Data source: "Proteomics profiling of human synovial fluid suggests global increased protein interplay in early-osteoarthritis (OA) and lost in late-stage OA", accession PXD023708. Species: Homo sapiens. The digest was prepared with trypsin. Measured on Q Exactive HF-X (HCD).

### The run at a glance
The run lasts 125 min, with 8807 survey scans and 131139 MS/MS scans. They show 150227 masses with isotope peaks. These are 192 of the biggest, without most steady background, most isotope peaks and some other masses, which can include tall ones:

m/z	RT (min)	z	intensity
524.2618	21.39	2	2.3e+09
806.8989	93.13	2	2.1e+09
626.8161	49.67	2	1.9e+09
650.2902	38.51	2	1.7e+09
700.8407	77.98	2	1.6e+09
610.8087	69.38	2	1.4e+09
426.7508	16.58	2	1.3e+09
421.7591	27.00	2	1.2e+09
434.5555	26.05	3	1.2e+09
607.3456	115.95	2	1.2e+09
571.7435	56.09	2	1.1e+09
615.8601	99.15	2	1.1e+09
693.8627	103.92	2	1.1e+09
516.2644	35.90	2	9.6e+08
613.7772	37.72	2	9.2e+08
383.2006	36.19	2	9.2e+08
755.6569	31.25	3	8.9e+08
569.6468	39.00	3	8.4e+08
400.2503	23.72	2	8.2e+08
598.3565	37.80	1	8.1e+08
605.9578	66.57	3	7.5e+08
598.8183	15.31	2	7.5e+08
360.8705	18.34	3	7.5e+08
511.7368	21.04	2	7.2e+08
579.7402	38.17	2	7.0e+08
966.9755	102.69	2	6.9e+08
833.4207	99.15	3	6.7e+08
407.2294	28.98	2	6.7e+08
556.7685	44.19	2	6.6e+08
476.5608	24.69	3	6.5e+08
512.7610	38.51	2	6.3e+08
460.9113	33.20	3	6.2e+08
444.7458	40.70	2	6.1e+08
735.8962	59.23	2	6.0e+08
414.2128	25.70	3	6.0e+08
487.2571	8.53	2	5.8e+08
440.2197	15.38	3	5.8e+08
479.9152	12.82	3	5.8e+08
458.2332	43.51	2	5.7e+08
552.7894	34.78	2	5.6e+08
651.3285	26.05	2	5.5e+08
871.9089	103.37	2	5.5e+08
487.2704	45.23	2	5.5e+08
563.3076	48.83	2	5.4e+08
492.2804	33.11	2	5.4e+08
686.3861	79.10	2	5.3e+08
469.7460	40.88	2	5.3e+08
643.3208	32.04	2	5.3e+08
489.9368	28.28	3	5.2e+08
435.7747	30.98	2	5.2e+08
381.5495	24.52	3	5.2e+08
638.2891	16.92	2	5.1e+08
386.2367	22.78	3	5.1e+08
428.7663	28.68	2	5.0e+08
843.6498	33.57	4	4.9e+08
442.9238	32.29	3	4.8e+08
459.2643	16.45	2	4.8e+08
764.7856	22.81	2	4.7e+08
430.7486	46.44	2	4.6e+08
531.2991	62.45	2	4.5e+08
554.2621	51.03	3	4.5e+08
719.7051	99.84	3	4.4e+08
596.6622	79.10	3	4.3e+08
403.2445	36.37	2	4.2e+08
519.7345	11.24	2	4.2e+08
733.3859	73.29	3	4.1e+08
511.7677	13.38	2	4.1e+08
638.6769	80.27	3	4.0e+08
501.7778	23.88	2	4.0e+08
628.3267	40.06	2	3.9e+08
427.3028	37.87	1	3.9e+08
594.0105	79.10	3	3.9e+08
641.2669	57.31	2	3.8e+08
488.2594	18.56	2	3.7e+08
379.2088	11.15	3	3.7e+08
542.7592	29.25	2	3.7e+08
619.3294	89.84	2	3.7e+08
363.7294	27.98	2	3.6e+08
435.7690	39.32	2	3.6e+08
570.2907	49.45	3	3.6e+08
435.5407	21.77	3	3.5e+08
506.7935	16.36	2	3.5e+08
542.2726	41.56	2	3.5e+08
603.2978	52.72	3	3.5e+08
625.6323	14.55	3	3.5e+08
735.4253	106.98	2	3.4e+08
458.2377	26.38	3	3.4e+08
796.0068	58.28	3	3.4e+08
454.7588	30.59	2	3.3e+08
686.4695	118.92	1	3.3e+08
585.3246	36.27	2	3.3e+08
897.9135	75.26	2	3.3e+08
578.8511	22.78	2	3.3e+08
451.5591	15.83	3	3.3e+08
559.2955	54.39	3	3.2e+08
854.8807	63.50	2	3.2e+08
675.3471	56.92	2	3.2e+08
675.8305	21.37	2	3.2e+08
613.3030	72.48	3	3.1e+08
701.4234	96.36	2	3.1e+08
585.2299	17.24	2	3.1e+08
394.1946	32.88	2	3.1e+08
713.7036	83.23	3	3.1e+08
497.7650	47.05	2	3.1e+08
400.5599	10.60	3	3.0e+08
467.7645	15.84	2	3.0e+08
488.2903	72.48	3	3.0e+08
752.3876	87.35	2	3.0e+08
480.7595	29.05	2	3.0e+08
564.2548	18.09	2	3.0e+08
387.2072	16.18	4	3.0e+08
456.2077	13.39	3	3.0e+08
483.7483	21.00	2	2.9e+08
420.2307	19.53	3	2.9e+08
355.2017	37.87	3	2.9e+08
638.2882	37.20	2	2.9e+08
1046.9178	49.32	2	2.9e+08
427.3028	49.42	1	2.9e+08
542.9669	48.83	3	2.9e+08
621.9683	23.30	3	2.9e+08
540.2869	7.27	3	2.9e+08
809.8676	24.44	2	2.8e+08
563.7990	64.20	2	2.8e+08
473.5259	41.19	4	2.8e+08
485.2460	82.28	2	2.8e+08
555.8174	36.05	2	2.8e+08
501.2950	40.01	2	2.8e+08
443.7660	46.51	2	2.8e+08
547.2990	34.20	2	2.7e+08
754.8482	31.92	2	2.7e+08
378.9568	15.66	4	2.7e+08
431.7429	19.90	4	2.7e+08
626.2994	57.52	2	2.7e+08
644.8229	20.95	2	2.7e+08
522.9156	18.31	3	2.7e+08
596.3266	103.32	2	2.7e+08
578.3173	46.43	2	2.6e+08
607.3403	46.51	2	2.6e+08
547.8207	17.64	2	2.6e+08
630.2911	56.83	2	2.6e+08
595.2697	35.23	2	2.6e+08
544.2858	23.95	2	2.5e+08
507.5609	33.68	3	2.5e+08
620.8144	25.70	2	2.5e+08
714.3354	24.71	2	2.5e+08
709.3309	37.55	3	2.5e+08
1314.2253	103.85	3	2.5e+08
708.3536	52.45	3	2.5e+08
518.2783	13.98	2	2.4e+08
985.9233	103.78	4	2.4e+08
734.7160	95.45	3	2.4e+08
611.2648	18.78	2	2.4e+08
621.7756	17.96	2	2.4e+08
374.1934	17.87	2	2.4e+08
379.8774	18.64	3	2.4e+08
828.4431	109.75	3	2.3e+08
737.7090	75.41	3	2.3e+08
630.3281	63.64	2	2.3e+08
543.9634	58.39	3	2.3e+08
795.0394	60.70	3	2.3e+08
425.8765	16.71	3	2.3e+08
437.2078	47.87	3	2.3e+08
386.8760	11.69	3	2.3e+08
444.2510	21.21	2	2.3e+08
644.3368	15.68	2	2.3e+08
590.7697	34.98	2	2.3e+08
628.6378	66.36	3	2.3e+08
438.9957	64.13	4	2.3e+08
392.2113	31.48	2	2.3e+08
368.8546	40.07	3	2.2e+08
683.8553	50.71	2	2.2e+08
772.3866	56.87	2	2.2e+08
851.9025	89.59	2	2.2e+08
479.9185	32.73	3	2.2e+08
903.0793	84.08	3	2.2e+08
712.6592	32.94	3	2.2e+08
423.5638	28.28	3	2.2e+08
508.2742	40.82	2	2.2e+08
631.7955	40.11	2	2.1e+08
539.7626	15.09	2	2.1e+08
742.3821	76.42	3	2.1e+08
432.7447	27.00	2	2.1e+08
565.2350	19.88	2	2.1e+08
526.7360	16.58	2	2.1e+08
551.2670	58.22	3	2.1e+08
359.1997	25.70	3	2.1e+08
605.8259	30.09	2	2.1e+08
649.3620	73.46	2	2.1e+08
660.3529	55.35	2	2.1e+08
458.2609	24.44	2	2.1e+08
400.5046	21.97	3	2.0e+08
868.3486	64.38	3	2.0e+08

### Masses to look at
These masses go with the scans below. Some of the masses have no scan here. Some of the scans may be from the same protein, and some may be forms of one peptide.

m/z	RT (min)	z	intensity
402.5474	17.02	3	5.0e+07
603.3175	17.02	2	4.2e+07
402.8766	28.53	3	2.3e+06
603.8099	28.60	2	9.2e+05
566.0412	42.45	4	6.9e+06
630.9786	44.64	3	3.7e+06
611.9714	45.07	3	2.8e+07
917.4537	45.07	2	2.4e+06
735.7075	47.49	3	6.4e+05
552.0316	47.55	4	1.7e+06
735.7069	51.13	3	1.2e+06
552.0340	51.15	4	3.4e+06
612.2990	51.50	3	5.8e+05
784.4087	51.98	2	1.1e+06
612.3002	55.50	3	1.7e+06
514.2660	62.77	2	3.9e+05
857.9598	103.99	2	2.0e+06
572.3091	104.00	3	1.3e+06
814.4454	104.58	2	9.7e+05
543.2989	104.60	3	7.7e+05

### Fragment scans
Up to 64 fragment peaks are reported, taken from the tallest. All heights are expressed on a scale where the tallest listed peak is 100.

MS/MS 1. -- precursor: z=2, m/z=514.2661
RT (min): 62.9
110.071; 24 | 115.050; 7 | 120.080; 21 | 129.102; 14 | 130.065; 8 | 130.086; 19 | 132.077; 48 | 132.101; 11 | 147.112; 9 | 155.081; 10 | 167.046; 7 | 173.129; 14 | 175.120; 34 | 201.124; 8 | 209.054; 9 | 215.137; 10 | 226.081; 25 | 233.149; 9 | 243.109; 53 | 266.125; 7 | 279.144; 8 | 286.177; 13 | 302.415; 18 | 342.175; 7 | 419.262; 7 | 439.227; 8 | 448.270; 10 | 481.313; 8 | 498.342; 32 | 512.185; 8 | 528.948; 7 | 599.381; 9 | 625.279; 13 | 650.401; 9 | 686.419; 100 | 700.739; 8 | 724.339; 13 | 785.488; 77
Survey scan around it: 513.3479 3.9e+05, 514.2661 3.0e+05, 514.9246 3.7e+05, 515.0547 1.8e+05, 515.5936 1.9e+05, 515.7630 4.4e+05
Match: HQMDLVATL, probability 99%
Assignments: 132.10 y1 | 233.15 y2 | 266.13 b2 | 512.19 b4 | 625.28 b5 | 724.34 b6 | 215.14 y2-H2O | 286.18 y3-H2O | 110.07 Imm-H

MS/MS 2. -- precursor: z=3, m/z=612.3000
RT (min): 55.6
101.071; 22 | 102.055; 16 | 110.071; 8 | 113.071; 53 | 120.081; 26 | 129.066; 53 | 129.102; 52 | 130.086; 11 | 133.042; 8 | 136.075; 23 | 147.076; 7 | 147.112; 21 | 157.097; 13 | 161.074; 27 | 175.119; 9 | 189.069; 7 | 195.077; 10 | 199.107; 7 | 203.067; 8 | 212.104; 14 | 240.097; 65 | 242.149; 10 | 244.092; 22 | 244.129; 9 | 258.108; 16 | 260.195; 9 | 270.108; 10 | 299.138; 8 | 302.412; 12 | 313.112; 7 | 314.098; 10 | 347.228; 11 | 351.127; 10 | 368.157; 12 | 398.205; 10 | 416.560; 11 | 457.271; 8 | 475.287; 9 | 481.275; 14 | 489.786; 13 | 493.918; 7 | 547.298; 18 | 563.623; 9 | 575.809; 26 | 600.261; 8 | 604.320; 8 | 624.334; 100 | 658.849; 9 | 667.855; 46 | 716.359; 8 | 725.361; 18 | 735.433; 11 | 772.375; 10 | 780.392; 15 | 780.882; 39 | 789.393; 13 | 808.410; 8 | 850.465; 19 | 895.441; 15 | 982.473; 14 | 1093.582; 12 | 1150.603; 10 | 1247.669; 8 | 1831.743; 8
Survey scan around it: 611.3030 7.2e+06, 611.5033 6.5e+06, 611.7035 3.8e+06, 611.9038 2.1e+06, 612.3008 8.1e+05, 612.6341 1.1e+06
Match: EQQDSPGN[Deamidated]KDFLQSLK, probability 99%
Assignments: 147.11 y1 | 260.20 y2 | 347.23 y3 | 475.29 y4 | 735.43 y6 | 850.47 y7 | 489.79 y8^2 | 1093.58 y9 | 547.30 y9^2 | 1150.60 y10 | 575.81 y10^2 | 1247.67 y11 | 624.33 y11^2 | 667.86 y12^2 | 725.36 y13^2 | 789.39 y14^2 | 258.11 b2 | 129.10 y1-H2O | 130.09 y1-NH3 | 457.27 y4-H2O | 481.28 y8-NH3^2 | 658.85 y12-H2O^2 | 716.36 y13-H2O^2 | 780.39 y14-H2O^2 | 780.88 y14-NH3^2 | 240.10 b2-H2O | 368.16 b3-H2O | 102.06 a1 | 203.07 DS internal | 242.15 LQ internal | 244.09 QD internal | 244.13 N[Deamidated]K internal | 270.11 PGN[Deamidated] internal | 398.21 PGN[Deamidated]K internal | 101.07 Imm-Q | 120.08 Imm-F

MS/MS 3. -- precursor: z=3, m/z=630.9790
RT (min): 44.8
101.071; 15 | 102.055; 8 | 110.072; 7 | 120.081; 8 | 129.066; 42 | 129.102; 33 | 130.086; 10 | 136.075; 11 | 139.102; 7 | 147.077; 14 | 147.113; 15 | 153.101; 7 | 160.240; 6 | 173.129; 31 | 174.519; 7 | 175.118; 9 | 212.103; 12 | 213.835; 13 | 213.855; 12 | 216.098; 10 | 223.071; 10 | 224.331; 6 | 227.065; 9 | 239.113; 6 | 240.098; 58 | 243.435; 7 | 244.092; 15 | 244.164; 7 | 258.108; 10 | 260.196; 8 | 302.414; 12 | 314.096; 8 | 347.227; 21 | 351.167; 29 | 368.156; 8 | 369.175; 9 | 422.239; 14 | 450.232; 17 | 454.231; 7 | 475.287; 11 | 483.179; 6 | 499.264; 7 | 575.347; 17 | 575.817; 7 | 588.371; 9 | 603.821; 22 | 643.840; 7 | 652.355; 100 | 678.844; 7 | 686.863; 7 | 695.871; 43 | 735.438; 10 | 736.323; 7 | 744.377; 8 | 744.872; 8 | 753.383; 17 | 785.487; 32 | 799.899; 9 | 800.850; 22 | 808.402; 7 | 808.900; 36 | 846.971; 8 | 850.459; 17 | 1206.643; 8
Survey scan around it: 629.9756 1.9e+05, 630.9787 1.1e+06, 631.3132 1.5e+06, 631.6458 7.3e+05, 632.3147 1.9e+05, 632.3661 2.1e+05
Against scan 2, this peptide measures about 56.04 Da heavier. The peaks in common include scan 2's b2, y1, y2, y3, y4, y6 and y7. Moved by the same mass, divided by the ion's charge: that scan's y10 to 1206.64, y10^2 to 603.82, y11^2 to 652.36, y12^2 to 695.87, y13^2 to 753.38.
Match: EQQDSPGNK[Carbamidomethyl]DFLQSLK, probability 70%
Assignments: 147.11 y1 | 260.20 y2 | 347.23 y3 | 475.29 y4 | 588.37 y5 | 735.44 y6 | 850.46 y7 | 1206.64 y10 | 603.82 y10^2 | 652.36 y11^2 | 695.87 y12^2 | 753.38 y13^2 | 258.11 b2 | 129.10 y1-H2O | 130.09 y1-NH3 | 643.84 y11-NH3^2 | 686.86 y12-H2O^2 | 744.38 y13-H2O^2 | 744.87 y13-NH3^2 | 808.40 y14-H2O^2 | 808.90 y14-NH3^2 | 240.10 b2-H2O | 368.16 b3-H2O | 483.18 b4-H2O | 102.06 a1 | 216.10 QS internal | 244.09 QD internal | 101.07 Imm-Q | 120.08 Imm-F

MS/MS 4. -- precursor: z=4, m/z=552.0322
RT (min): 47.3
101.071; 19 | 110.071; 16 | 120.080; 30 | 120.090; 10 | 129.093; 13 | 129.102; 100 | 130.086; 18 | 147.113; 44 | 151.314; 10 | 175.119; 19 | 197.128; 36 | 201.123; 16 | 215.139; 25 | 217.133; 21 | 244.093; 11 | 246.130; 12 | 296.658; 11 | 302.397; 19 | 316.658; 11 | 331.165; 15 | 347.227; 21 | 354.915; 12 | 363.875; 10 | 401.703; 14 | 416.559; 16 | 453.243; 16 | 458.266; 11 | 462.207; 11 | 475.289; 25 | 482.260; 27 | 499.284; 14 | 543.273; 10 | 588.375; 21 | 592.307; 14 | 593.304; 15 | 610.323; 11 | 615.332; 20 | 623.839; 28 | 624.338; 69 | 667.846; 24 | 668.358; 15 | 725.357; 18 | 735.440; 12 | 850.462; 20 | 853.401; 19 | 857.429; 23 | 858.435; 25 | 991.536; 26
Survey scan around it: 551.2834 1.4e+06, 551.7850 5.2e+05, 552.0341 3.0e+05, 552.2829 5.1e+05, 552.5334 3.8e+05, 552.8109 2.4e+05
Compared with scan 2, the neutral mass is about 370.22 Da heavier. The peaks in common include scan 2's y1, y3, y4, y6, y7, y11^2, y12^2 and y13^2.
Match: ELKEQQDSPGN[Deamidated]KDFLQSLK, probability 95%
Assignments: 147.11 y1 | 347.23 y3 | 475.29 y4 | 588.38 y5 | 735.44 y6 | 850.46 y7 | 624.34 y11^2 | 416.56 y11^3 | 667.85 y12^2 | 725.36 y13^2 | 129.10 y1-H2O | 130.09 y1-NH3 | 458.27 y4-NH3 | 615.33 y11-H2O^2 | 482.26 b4-H2O | 610.32 b5-H2O | 853.40 b7-H2O | 215.14 a2 | 201.12 SL internal | 244.09 QD internal | 499.28 LKEQ internal | 101.07 Imm-Q | 120.08 Imm-F

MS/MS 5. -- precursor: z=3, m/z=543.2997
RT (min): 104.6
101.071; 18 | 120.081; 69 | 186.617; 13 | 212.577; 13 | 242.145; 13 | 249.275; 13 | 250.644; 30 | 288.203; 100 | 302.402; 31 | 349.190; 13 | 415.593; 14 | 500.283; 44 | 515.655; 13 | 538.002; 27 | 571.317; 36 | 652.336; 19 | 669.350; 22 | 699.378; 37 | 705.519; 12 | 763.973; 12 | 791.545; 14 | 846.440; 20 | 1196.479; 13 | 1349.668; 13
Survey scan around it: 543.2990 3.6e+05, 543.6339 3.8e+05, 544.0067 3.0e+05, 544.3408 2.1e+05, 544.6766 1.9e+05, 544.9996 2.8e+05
Match: QLGLQELFQAPDLR, probability 90%
Assignments: 288.20 y2 | 500.28 y4 | 250.64 y4^2 | 571.32 y5 | 699.38 y6 | 846.44 y7 | 669.35 b6 | 652.34 b6-NH3 | 101.07 a1 | 120.08 Imm-F

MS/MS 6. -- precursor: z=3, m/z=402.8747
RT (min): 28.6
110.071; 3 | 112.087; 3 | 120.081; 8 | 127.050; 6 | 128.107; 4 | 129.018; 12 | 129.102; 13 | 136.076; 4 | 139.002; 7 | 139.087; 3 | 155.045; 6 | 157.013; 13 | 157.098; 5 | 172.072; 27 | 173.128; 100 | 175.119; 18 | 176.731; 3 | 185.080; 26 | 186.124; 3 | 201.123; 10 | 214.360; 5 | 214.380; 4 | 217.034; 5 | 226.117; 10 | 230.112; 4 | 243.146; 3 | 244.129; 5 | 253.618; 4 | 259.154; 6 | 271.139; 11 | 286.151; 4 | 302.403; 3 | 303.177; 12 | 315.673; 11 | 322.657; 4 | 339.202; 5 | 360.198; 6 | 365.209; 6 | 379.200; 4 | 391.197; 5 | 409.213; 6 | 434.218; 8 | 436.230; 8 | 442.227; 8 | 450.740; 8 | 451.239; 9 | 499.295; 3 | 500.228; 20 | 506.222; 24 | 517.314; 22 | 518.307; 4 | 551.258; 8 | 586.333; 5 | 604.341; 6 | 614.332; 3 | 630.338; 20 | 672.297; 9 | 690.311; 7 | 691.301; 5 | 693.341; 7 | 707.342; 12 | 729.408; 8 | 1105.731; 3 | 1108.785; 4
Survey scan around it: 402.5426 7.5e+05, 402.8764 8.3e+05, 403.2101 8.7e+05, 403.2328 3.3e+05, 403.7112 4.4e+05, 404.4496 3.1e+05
Match: N[Deamidated]KFDPSLTQR, probability 98%
Assignments: 175.12 y1 | 303.18 y2 | 517.31 y4 | 259.15 y4^2 | 604.34 y5 | 244.13 b2 | 391.20 b3 | 506.22 b4 | 253.62 b4^2 | 690.31 b6 | 286.15 y2-NH3 | 499.30 y4-H2O | 586.33 y5-H2O | 226.12 b2-H2O | 672.30 b6-H2O | 112.09 Imm-R-NH3 | 120.08 Imm-F

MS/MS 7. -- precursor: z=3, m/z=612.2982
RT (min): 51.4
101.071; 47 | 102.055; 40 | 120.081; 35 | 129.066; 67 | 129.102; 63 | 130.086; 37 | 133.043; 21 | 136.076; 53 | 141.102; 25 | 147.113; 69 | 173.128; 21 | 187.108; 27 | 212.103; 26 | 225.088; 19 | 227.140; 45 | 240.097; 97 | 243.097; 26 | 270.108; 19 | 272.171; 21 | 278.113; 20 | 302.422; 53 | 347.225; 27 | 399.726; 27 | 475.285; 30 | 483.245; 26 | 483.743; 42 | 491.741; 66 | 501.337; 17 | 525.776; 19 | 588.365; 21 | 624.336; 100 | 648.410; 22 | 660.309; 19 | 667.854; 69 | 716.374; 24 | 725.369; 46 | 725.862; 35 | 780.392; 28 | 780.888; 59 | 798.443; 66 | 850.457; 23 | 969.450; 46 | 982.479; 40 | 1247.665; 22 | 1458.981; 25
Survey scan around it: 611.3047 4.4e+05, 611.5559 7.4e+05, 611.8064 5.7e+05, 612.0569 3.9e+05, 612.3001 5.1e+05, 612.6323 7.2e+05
The same precursor as scan 2, but 4 min earlier. Shared peaks include scan 2's y1, y3, y4, y7, y11, y11^2, y12^2 and y13^2.
Match: EQQDSPGN[Deamidated]KDFLQSLK, probability 95%
Assignments: 147.11 y1 | 347.23 y3 | 475.29 y4 | 588.37 y5 | 850.46 y7 | 1247.67 y11 | 624.34 y11^2 | 667.85 y12^2 | 725.37 y13^2 | 129.10 y1-H2O | 130.09 y1-NH3 | 716.37 y13-H2O^2 | 780.39 y14-H2O^2 | 780.89 y14-NH3^2 | 240.10 b2-H2O | 102.06 a1 | 270.11 PGN[Deamidated] internal | 101.07 Imm-Q | 120.08 Imm-F

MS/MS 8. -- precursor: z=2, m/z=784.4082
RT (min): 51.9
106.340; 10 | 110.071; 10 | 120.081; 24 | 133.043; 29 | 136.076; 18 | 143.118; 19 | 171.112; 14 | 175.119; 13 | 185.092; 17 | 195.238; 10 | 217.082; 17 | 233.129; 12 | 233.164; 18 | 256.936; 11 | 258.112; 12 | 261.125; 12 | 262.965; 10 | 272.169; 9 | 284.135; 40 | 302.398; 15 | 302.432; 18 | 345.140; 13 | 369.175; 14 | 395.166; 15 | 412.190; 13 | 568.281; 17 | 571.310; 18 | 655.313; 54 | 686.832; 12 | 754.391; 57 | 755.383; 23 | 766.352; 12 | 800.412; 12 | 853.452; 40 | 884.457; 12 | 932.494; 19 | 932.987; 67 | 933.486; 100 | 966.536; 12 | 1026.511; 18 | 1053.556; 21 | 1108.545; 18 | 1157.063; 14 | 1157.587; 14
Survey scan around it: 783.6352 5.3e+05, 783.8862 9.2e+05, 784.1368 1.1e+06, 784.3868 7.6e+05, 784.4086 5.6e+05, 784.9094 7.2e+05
Match: GISEQSLVVSGVQHQ, probability 99%
Assignments: 284.14 y2 | 412.19 y3 | 568.28 y5 | 655.31 y6 | 754.39 y7 | 853.45 y8 | 966.54 y9 | 1053.56 y10 | 171.11 b2 | 395.17 y3-NH3 | 369.18 b4-H2O | 143.12 a2 | 345.14 SEQ internal | 110.07 Imm-H

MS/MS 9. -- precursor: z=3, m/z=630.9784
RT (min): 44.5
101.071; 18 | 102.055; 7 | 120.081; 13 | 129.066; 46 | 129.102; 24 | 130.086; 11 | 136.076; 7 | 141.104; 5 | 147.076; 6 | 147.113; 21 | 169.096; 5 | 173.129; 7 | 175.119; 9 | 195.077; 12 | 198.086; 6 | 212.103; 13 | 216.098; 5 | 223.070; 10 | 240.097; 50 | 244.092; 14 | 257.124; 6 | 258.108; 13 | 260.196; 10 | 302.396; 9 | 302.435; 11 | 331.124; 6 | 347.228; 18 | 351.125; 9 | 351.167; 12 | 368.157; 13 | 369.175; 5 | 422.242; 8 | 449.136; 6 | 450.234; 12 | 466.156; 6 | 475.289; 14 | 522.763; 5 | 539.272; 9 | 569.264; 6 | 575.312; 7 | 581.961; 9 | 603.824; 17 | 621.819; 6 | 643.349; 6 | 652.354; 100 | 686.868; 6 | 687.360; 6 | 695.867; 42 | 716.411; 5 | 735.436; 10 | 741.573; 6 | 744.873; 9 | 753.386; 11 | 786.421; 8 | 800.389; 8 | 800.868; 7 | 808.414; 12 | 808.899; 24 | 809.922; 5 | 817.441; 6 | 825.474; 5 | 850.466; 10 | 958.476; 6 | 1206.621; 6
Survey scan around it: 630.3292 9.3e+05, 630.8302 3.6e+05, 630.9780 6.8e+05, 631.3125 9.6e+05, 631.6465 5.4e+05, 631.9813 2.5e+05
Compared with scan 2, this peptide measures about 56.04 Da heavier. Recurring here: scan 2's b2, y1, y2, y3, y4, y6 and y7. Moved by the same mass, divided by the ion's charge: scan 2's y9^2 to 575.31, y10^2 to 603.82, y11^2 to 652.35, y12^2 to 695.87, y13^2 to 753.39.
Match: EQQDSPGNK[Carbamidomethyl]DFLQSLK, probability 70%
Assignments: 147.11 y1 | 260.20 y2 | 347.23 y3 | 475.29 y4 | 735.44 y6 | 850.47 y7 | 575.31 y9^2 | 603.82 y10^2 | 652.35 y11^2 | 695.87 y12^2 | 753.39 y13^2 | 258.11 b2 | 129.10 y1-H2O | 130.09 y1-NH3 | 643.35 y11-H2O^2 | 686.87 y12-H2O^2 | 687.36 y12-NH3^2 | 744.87 y13-NH3^2 | 808.41 y14-H2O^2 | 808.90 y14-NH3^2 | 240.10 b2-H2O | 368.16 b3-H2O | 102.06 a1 | 198.09 QS-H2O internal | 216.10 QS internal | 244.09 QD internal | 257.12 QQ internal | 331.12 QDS internal | 569.26 PGNK[Carbamidomethyl]D internal | 101.07 Imm-Q | 120.08 Imm-F

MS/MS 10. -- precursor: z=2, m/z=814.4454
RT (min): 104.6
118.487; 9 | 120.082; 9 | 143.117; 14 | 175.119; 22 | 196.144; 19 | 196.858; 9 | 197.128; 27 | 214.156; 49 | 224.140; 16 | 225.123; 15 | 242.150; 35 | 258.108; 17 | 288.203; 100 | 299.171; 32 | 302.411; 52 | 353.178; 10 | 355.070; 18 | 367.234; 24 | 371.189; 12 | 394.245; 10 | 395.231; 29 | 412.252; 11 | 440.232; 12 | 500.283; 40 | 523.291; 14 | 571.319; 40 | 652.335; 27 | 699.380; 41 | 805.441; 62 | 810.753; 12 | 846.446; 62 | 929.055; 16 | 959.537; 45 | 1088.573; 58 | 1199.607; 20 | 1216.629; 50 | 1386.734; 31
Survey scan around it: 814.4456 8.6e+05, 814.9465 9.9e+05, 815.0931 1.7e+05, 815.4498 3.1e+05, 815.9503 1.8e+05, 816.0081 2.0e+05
Same neutral mass as scan 5, in a different charge state and at about the same time. Shared peaks include scan 5's y2, y4, y5, y6 and y7.
Match: QLGLQELFQAPDLR, probability 99%
Assignments: 175.12 y1 | 288.20 y2 | 500.28 y4 | 571.32 y5 | 699.38 y6 | 846.45 y7 | 959.54 y8 | 1088.57 y9 | 1216.63 y10 | 1386.73 y12 | 242.15 b2 | 299.17 b3 | 412.25 b4 | 1199.61 y10-NH3 | 224.14 b2-H2O | 225.12 b2-NH3 | 394.25 b4-H2O | 395.23 b4-NH3 | 523.29 b5-NH3 | 652.34 b6-NH3 | 214.16 a2 | 805.44 precursor-H2O^2 | 258.11 QE internal | 371.19 LQE internal | 120.08 Imm-F

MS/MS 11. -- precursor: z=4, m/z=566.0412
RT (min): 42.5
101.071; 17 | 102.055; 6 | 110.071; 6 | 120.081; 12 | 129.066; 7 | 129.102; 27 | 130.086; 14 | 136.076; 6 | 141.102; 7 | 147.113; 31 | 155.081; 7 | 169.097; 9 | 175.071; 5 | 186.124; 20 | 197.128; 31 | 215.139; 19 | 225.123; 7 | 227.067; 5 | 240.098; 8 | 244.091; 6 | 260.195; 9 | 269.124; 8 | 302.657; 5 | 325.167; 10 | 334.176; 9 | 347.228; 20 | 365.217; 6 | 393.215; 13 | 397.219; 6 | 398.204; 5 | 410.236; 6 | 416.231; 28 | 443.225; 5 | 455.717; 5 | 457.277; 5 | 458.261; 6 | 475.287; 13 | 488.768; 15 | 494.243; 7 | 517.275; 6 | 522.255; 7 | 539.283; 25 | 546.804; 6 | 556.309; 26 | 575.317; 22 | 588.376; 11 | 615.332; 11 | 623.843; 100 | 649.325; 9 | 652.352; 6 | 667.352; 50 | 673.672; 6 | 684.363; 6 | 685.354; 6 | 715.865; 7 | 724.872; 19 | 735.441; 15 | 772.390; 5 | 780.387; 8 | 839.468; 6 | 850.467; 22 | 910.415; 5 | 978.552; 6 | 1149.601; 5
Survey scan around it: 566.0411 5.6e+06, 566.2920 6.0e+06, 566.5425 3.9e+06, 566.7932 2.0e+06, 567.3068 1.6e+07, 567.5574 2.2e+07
Against scan 4, the neutral mass is about 56.04 Da heavier. Shared peaks include scan 4's y1, y3, y4, y5, y6 and y7.
Match: ELK[Carbamidomethyl]EQQDSPGNKDFLQSLK, probability 65% / [Carbamidomethyl]-ELKEQQDSPGNKDFLQSLK, probability 5%
Assignments (best match): 147.11 y1 | 260.20 y2 | 347.23 y3 | 475.29 y4 | 588.38 y5 | 735.44 y6 | 850.47 y7 | 978.55 y8 | 546.80 y9^2 | 575.32 y10^2 | 623.84 y11^2 | 416.23 y11^3 | 667.35 y12^2 | 724.87 y13^2 | 673.67 y17^3 | 685.35 b5 | 129.10 y1-H2O | 130.09 y1-NH3 | 457.28 y4-H2O | 458.26 y4-NH3 | 615.33 y11-NH3^2 | 715.87 y13-H2O^2 | 780.39 y14-NH3^2 | 225.12 b2-H2O | 410.24 b3-H2O | 539.28 b4-H2O | 334.18 b5-H2O^2 | 398.20 b6-H2O^2 | 910.42 b7-H2O | 455.72 b7-H2O^2 | 102.06 a1 | 215.14 a2 | 155.08 PG internal | 244.09 QD internal | 269.12 PGN internal | 397.22 PGNK internal | 443.23 K[Carbamidomethyl]EQ internal | 556.31 LK[Carbamidomethyl]EQ internal | 101.07 Imm-Q | 120.08 Imm-F

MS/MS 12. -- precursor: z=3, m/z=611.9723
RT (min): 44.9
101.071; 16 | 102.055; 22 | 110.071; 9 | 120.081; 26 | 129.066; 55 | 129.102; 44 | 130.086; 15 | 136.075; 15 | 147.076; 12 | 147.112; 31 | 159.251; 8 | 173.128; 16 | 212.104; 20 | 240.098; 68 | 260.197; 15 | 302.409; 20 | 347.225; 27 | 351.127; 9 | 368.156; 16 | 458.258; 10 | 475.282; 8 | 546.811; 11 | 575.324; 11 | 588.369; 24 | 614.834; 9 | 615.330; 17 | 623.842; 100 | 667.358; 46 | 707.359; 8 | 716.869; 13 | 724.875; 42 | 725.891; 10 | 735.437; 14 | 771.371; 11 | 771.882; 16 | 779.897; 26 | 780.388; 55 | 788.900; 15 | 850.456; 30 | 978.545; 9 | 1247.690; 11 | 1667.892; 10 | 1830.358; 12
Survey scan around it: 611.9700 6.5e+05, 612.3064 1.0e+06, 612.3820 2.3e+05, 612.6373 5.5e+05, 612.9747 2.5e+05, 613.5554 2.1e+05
Against scan 7, this peptide measures about 0.98 Da lighter. Shared peaks include that scan's y1, y3, y4, y5 and y7. Moved by the same mass, divided by the ion's charge: that scan's y11^2 to 623.84, y12^2 to 667.36, y13^2 to 724.88.
Match: EQQDSPGNKDFLQSLK, probability 99%
Assignments: 147.11 y1 | 260.20 y2 | 347.23 y3 | 475.28 y4 | 588.37 y5 | 735.44 y6 | 850.46 y7 | 978.55 y8 | 546.81 y9^2 | 575.32 y10^2 | 623.84 y11^2 | 667.36 y12^2 | 724.88 y13^2 | 788.90 y14^2 | 129.10 y1-H2O | 130.09 y1-NH3 | 458.26 y4-NH3 | 614.83 y11-H2O^2 | 615.33 y11-NH3^2 | 779.90 y14-H2O^2 | 780.39 y14-NH3^2 | 240.10 b2-H2O | 368.16 b3-H2O | 102.06 a1 | 101.07 Imm-Q | 120.08 Imm-F

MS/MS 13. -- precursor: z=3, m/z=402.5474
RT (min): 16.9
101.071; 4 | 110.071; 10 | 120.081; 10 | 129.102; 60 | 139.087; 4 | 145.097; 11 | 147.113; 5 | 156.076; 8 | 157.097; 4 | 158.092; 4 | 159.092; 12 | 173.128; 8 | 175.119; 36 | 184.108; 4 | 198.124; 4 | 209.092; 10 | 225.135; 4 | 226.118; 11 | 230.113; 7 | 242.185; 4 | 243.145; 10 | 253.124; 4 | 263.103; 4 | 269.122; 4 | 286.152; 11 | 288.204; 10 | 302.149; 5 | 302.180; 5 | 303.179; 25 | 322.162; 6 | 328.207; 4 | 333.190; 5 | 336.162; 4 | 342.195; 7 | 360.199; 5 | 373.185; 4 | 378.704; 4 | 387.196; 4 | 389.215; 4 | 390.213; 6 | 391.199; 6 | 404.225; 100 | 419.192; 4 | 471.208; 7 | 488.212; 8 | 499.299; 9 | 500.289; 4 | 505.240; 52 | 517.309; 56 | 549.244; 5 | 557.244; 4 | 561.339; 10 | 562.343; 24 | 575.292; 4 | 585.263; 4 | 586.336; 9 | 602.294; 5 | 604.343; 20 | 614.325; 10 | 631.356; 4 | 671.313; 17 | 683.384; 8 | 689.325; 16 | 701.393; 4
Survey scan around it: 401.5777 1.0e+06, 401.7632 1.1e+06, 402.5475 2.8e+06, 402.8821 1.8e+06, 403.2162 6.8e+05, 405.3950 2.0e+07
Compared with scan 6, this peptide measures about 0.98 Da lighter. Recurring here: scan 6's y1, y2, y4 and y5. Shifted by that mass, divided by the ion's charge: scan 6's b2 to 243.15, b3 to 390.21, b4 to 505.24, b4^2 to 253.12, b6 to 689.33.
Match: NKFDPSLTQR, probability 95% / KNFDPSLTQR, probability 5%
Assignments (best match): 175.12 y1 | 303.18 y2 | 404.23 y3 | 517.31 y4 | 604.34 y5 | 701.39 y6 | 243.15 b2 | 390.21 b3 | 505.24 b4 | 253.12 b4^2 | 602.29 b5 | 689.33 b6 | 158.09 y1-NH3 | 286.15 y2-NH3 | 387.20 y3-NH3 | 499.30 y4-H2O | 586.34 y5-H2O | 683.38 y6-H2O | 342.20 y6-H2O^2 | 225.14 b2-H2O | 226.12 b2-NH3 | 373.19 b3-NH3 | 488.21 b4-NH3 | 585.26 b5-NH3 | 671.31 b6-H2O | 336.16 b6-H2O^2 | 230.11 TQ internal | 263.10 FD internal | 391.20 KFD internal | 101.07 Imm-Q | 120.08 Imm-F

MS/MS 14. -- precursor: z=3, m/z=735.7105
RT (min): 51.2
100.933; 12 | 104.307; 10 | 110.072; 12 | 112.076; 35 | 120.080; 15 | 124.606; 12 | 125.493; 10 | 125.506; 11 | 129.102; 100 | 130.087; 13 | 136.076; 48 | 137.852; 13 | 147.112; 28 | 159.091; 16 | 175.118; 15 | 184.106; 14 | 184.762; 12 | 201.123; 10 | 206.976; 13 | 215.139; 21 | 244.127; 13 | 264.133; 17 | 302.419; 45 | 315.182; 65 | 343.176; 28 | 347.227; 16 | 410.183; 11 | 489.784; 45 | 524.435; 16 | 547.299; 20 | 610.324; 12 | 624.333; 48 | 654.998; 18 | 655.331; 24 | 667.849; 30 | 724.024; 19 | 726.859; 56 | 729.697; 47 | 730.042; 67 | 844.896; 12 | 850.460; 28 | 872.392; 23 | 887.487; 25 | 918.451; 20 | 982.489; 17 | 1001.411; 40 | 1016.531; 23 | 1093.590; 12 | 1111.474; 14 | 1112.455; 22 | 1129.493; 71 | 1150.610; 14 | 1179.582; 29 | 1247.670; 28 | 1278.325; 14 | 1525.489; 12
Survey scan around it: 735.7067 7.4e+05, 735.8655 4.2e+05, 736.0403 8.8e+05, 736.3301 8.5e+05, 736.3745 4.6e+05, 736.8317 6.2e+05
The same neutral mass as scan 4, at another charge, but 4 min later. The peaks in common include that scan's y1, y3, y7, y11^2 and y12^2.
Match: ELKEQQDSPGN[Deamidated]KDFLQSLK, probability 90%
Assignments: 147.11 y1 | 347.23 y3 | 850.46 y7 | 489.78 y8^2 | 1093.59 y9 | 547.30 y9^2 | 1150.61 y10 | 1247.67 y11 | 624.33 y11^2 | 667.85 y12^2 | 655.00 y17^3 | 129.10 y1-H2O | 130.09 y1-NH3 | 844.90 y15-NH3^2 | 610.32 b5-H2O | 215.14 a2 | 729.70 precursor-H2O^3 | 120.08 Imm-F | 655.33 y17^3 iso1

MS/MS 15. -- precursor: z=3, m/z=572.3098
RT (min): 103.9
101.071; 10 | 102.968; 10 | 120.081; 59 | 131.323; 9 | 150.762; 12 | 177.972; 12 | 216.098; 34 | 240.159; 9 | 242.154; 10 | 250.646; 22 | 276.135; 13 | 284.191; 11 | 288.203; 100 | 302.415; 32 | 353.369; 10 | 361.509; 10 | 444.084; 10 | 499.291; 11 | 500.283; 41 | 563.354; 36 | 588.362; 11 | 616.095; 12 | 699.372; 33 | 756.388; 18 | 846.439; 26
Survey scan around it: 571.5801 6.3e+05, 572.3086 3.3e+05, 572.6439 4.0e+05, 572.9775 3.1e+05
Relative to scan 5, this peptide measures about 87.03 Da heavier. Recurring here: scan 5's y2, y4, y4^2, y6 and y7. Moved by the same mass: scan 5's b6 to 756.39 (b7 here).
Match: SQLGLQELFQAPDLR, probability 99%
Assignments: 288.20 y2 | 500.28 y4 | 250.65 y4^2 | 699.37 y6 | 846.44 y7 | 216.10 b2 | 499.29 b5 | 756.39 b7 | 276.14 FQ internal | 101.07 Imm-Q | 120.08 Imm-F

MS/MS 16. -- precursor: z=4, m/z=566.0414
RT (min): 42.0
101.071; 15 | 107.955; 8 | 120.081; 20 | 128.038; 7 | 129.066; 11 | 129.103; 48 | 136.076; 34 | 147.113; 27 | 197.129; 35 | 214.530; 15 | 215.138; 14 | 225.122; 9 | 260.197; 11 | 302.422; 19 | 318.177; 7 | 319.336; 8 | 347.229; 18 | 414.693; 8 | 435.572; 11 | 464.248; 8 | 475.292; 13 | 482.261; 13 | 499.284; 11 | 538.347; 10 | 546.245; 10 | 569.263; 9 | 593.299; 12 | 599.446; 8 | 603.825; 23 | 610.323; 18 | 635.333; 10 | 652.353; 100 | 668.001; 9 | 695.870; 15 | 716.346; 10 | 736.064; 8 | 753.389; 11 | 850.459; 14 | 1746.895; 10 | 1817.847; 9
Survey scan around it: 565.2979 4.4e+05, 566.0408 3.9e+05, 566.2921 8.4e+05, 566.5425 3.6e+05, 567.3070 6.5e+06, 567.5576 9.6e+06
Relative to scan 14, the neutral mass is about 56.03 Da heavier. Shared peaks include that scan's y1, y3 and y7. Moved by the same mass, divided by the ion's charge: that scan's y11^2 to 652.35, y12^2 to 695.87.
Match: ELKEQQDSPGNK[Carbamidomethyl]DFLQSLK, probability 70%
Assignments: 147.11 y1 | 260.20 y2 | 347.23 y3 | 475.29 y4 | 850.46 y7 | 603.83 y10^2 | 652.35 y11^2 | 695.87 y12^2 | 464.25 y12^3 | 753.39 y13^2 | 129.10 y1-H2O | 225.12 b2-H2O | 482.26 b4-H2O | 610.32 b5-H2O | 215.14 a2 | 499.28 LKEQ internal | 101.07 Imm-Q | 120.08 Imm-F

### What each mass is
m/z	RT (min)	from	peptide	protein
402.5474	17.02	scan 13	NKFDPSLTQR	SERPINF2
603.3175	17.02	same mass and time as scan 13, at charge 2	NKFDPSLTQR	SERPINF2
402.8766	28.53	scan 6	N[Deamidated]KFDPSLTQR	SERPINF2
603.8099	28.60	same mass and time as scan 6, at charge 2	N[Deamidated]KFDPSLTQR	SERPINF2
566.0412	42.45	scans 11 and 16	ELKEQQDSPGNK[Carbamidomethyl]DFLQSLK (uncertain)	SERPINF2, if the peptide is right
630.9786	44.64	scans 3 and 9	EQQDSPGNK[Carbamidomethyl]DFLQSLK (uncertain)	SERPINF2, if the peptide is right
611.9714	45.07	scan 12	EQQDSPGNKDFLQSLK	SERPINF2
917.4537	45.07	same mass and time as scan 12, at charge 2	EQQDSPGNKDFLQSLK	SERPINF2
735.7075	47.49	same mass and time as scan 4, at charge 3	ELKEQQDSPGN[Deamidated]KDFLQSLK	SERPINF2
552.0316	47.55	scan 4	ELKEQQDSPGN[Deamidated]KDFLQSLK	SERPINF2
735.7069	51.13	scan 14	ELKEQQDSPGN[Deamidated]KDFLQSLK	SERPINF2
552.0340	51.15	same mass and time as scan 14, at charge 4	ELKEQQDSPGN[Deamidated]KDFLQSLK	SERPINF2
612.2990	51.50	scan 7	EQQDSPGN[Deamidated]KDFLQSLK	SERPINF2
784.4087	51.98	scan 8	GISEQSLVVSGVQHQ	SERPINF2
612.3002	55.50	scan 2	EQQDSPGN[Deamidated]KDFLQSLK	SERPINF2
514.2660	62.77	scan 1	HQMDLVATL	SERPINF2
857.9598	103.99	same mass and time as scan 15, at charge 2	SQLGLQELFQAPDLR	SERPINF2
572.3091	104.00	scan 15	SQLGLQELFQAPDLR	SERPINF2
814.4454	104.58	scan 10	QLGLQELFQAPDLR	SERPINF2
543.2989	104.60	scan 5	QLGLQELFQAPDLR	SERPINF2

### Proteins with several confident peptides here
- Scans 1, 2, 4, 5, 6, 7, 8, 10, 12, 13, 14 and 15: 7 peptides of Alpha-2-antiplasmin (SERPINF2, P08697). These scans cover residues 243-252, 343-381 and 443-461 of its 491 residues. Scans 3, 9, 11 and 16 may belong here too.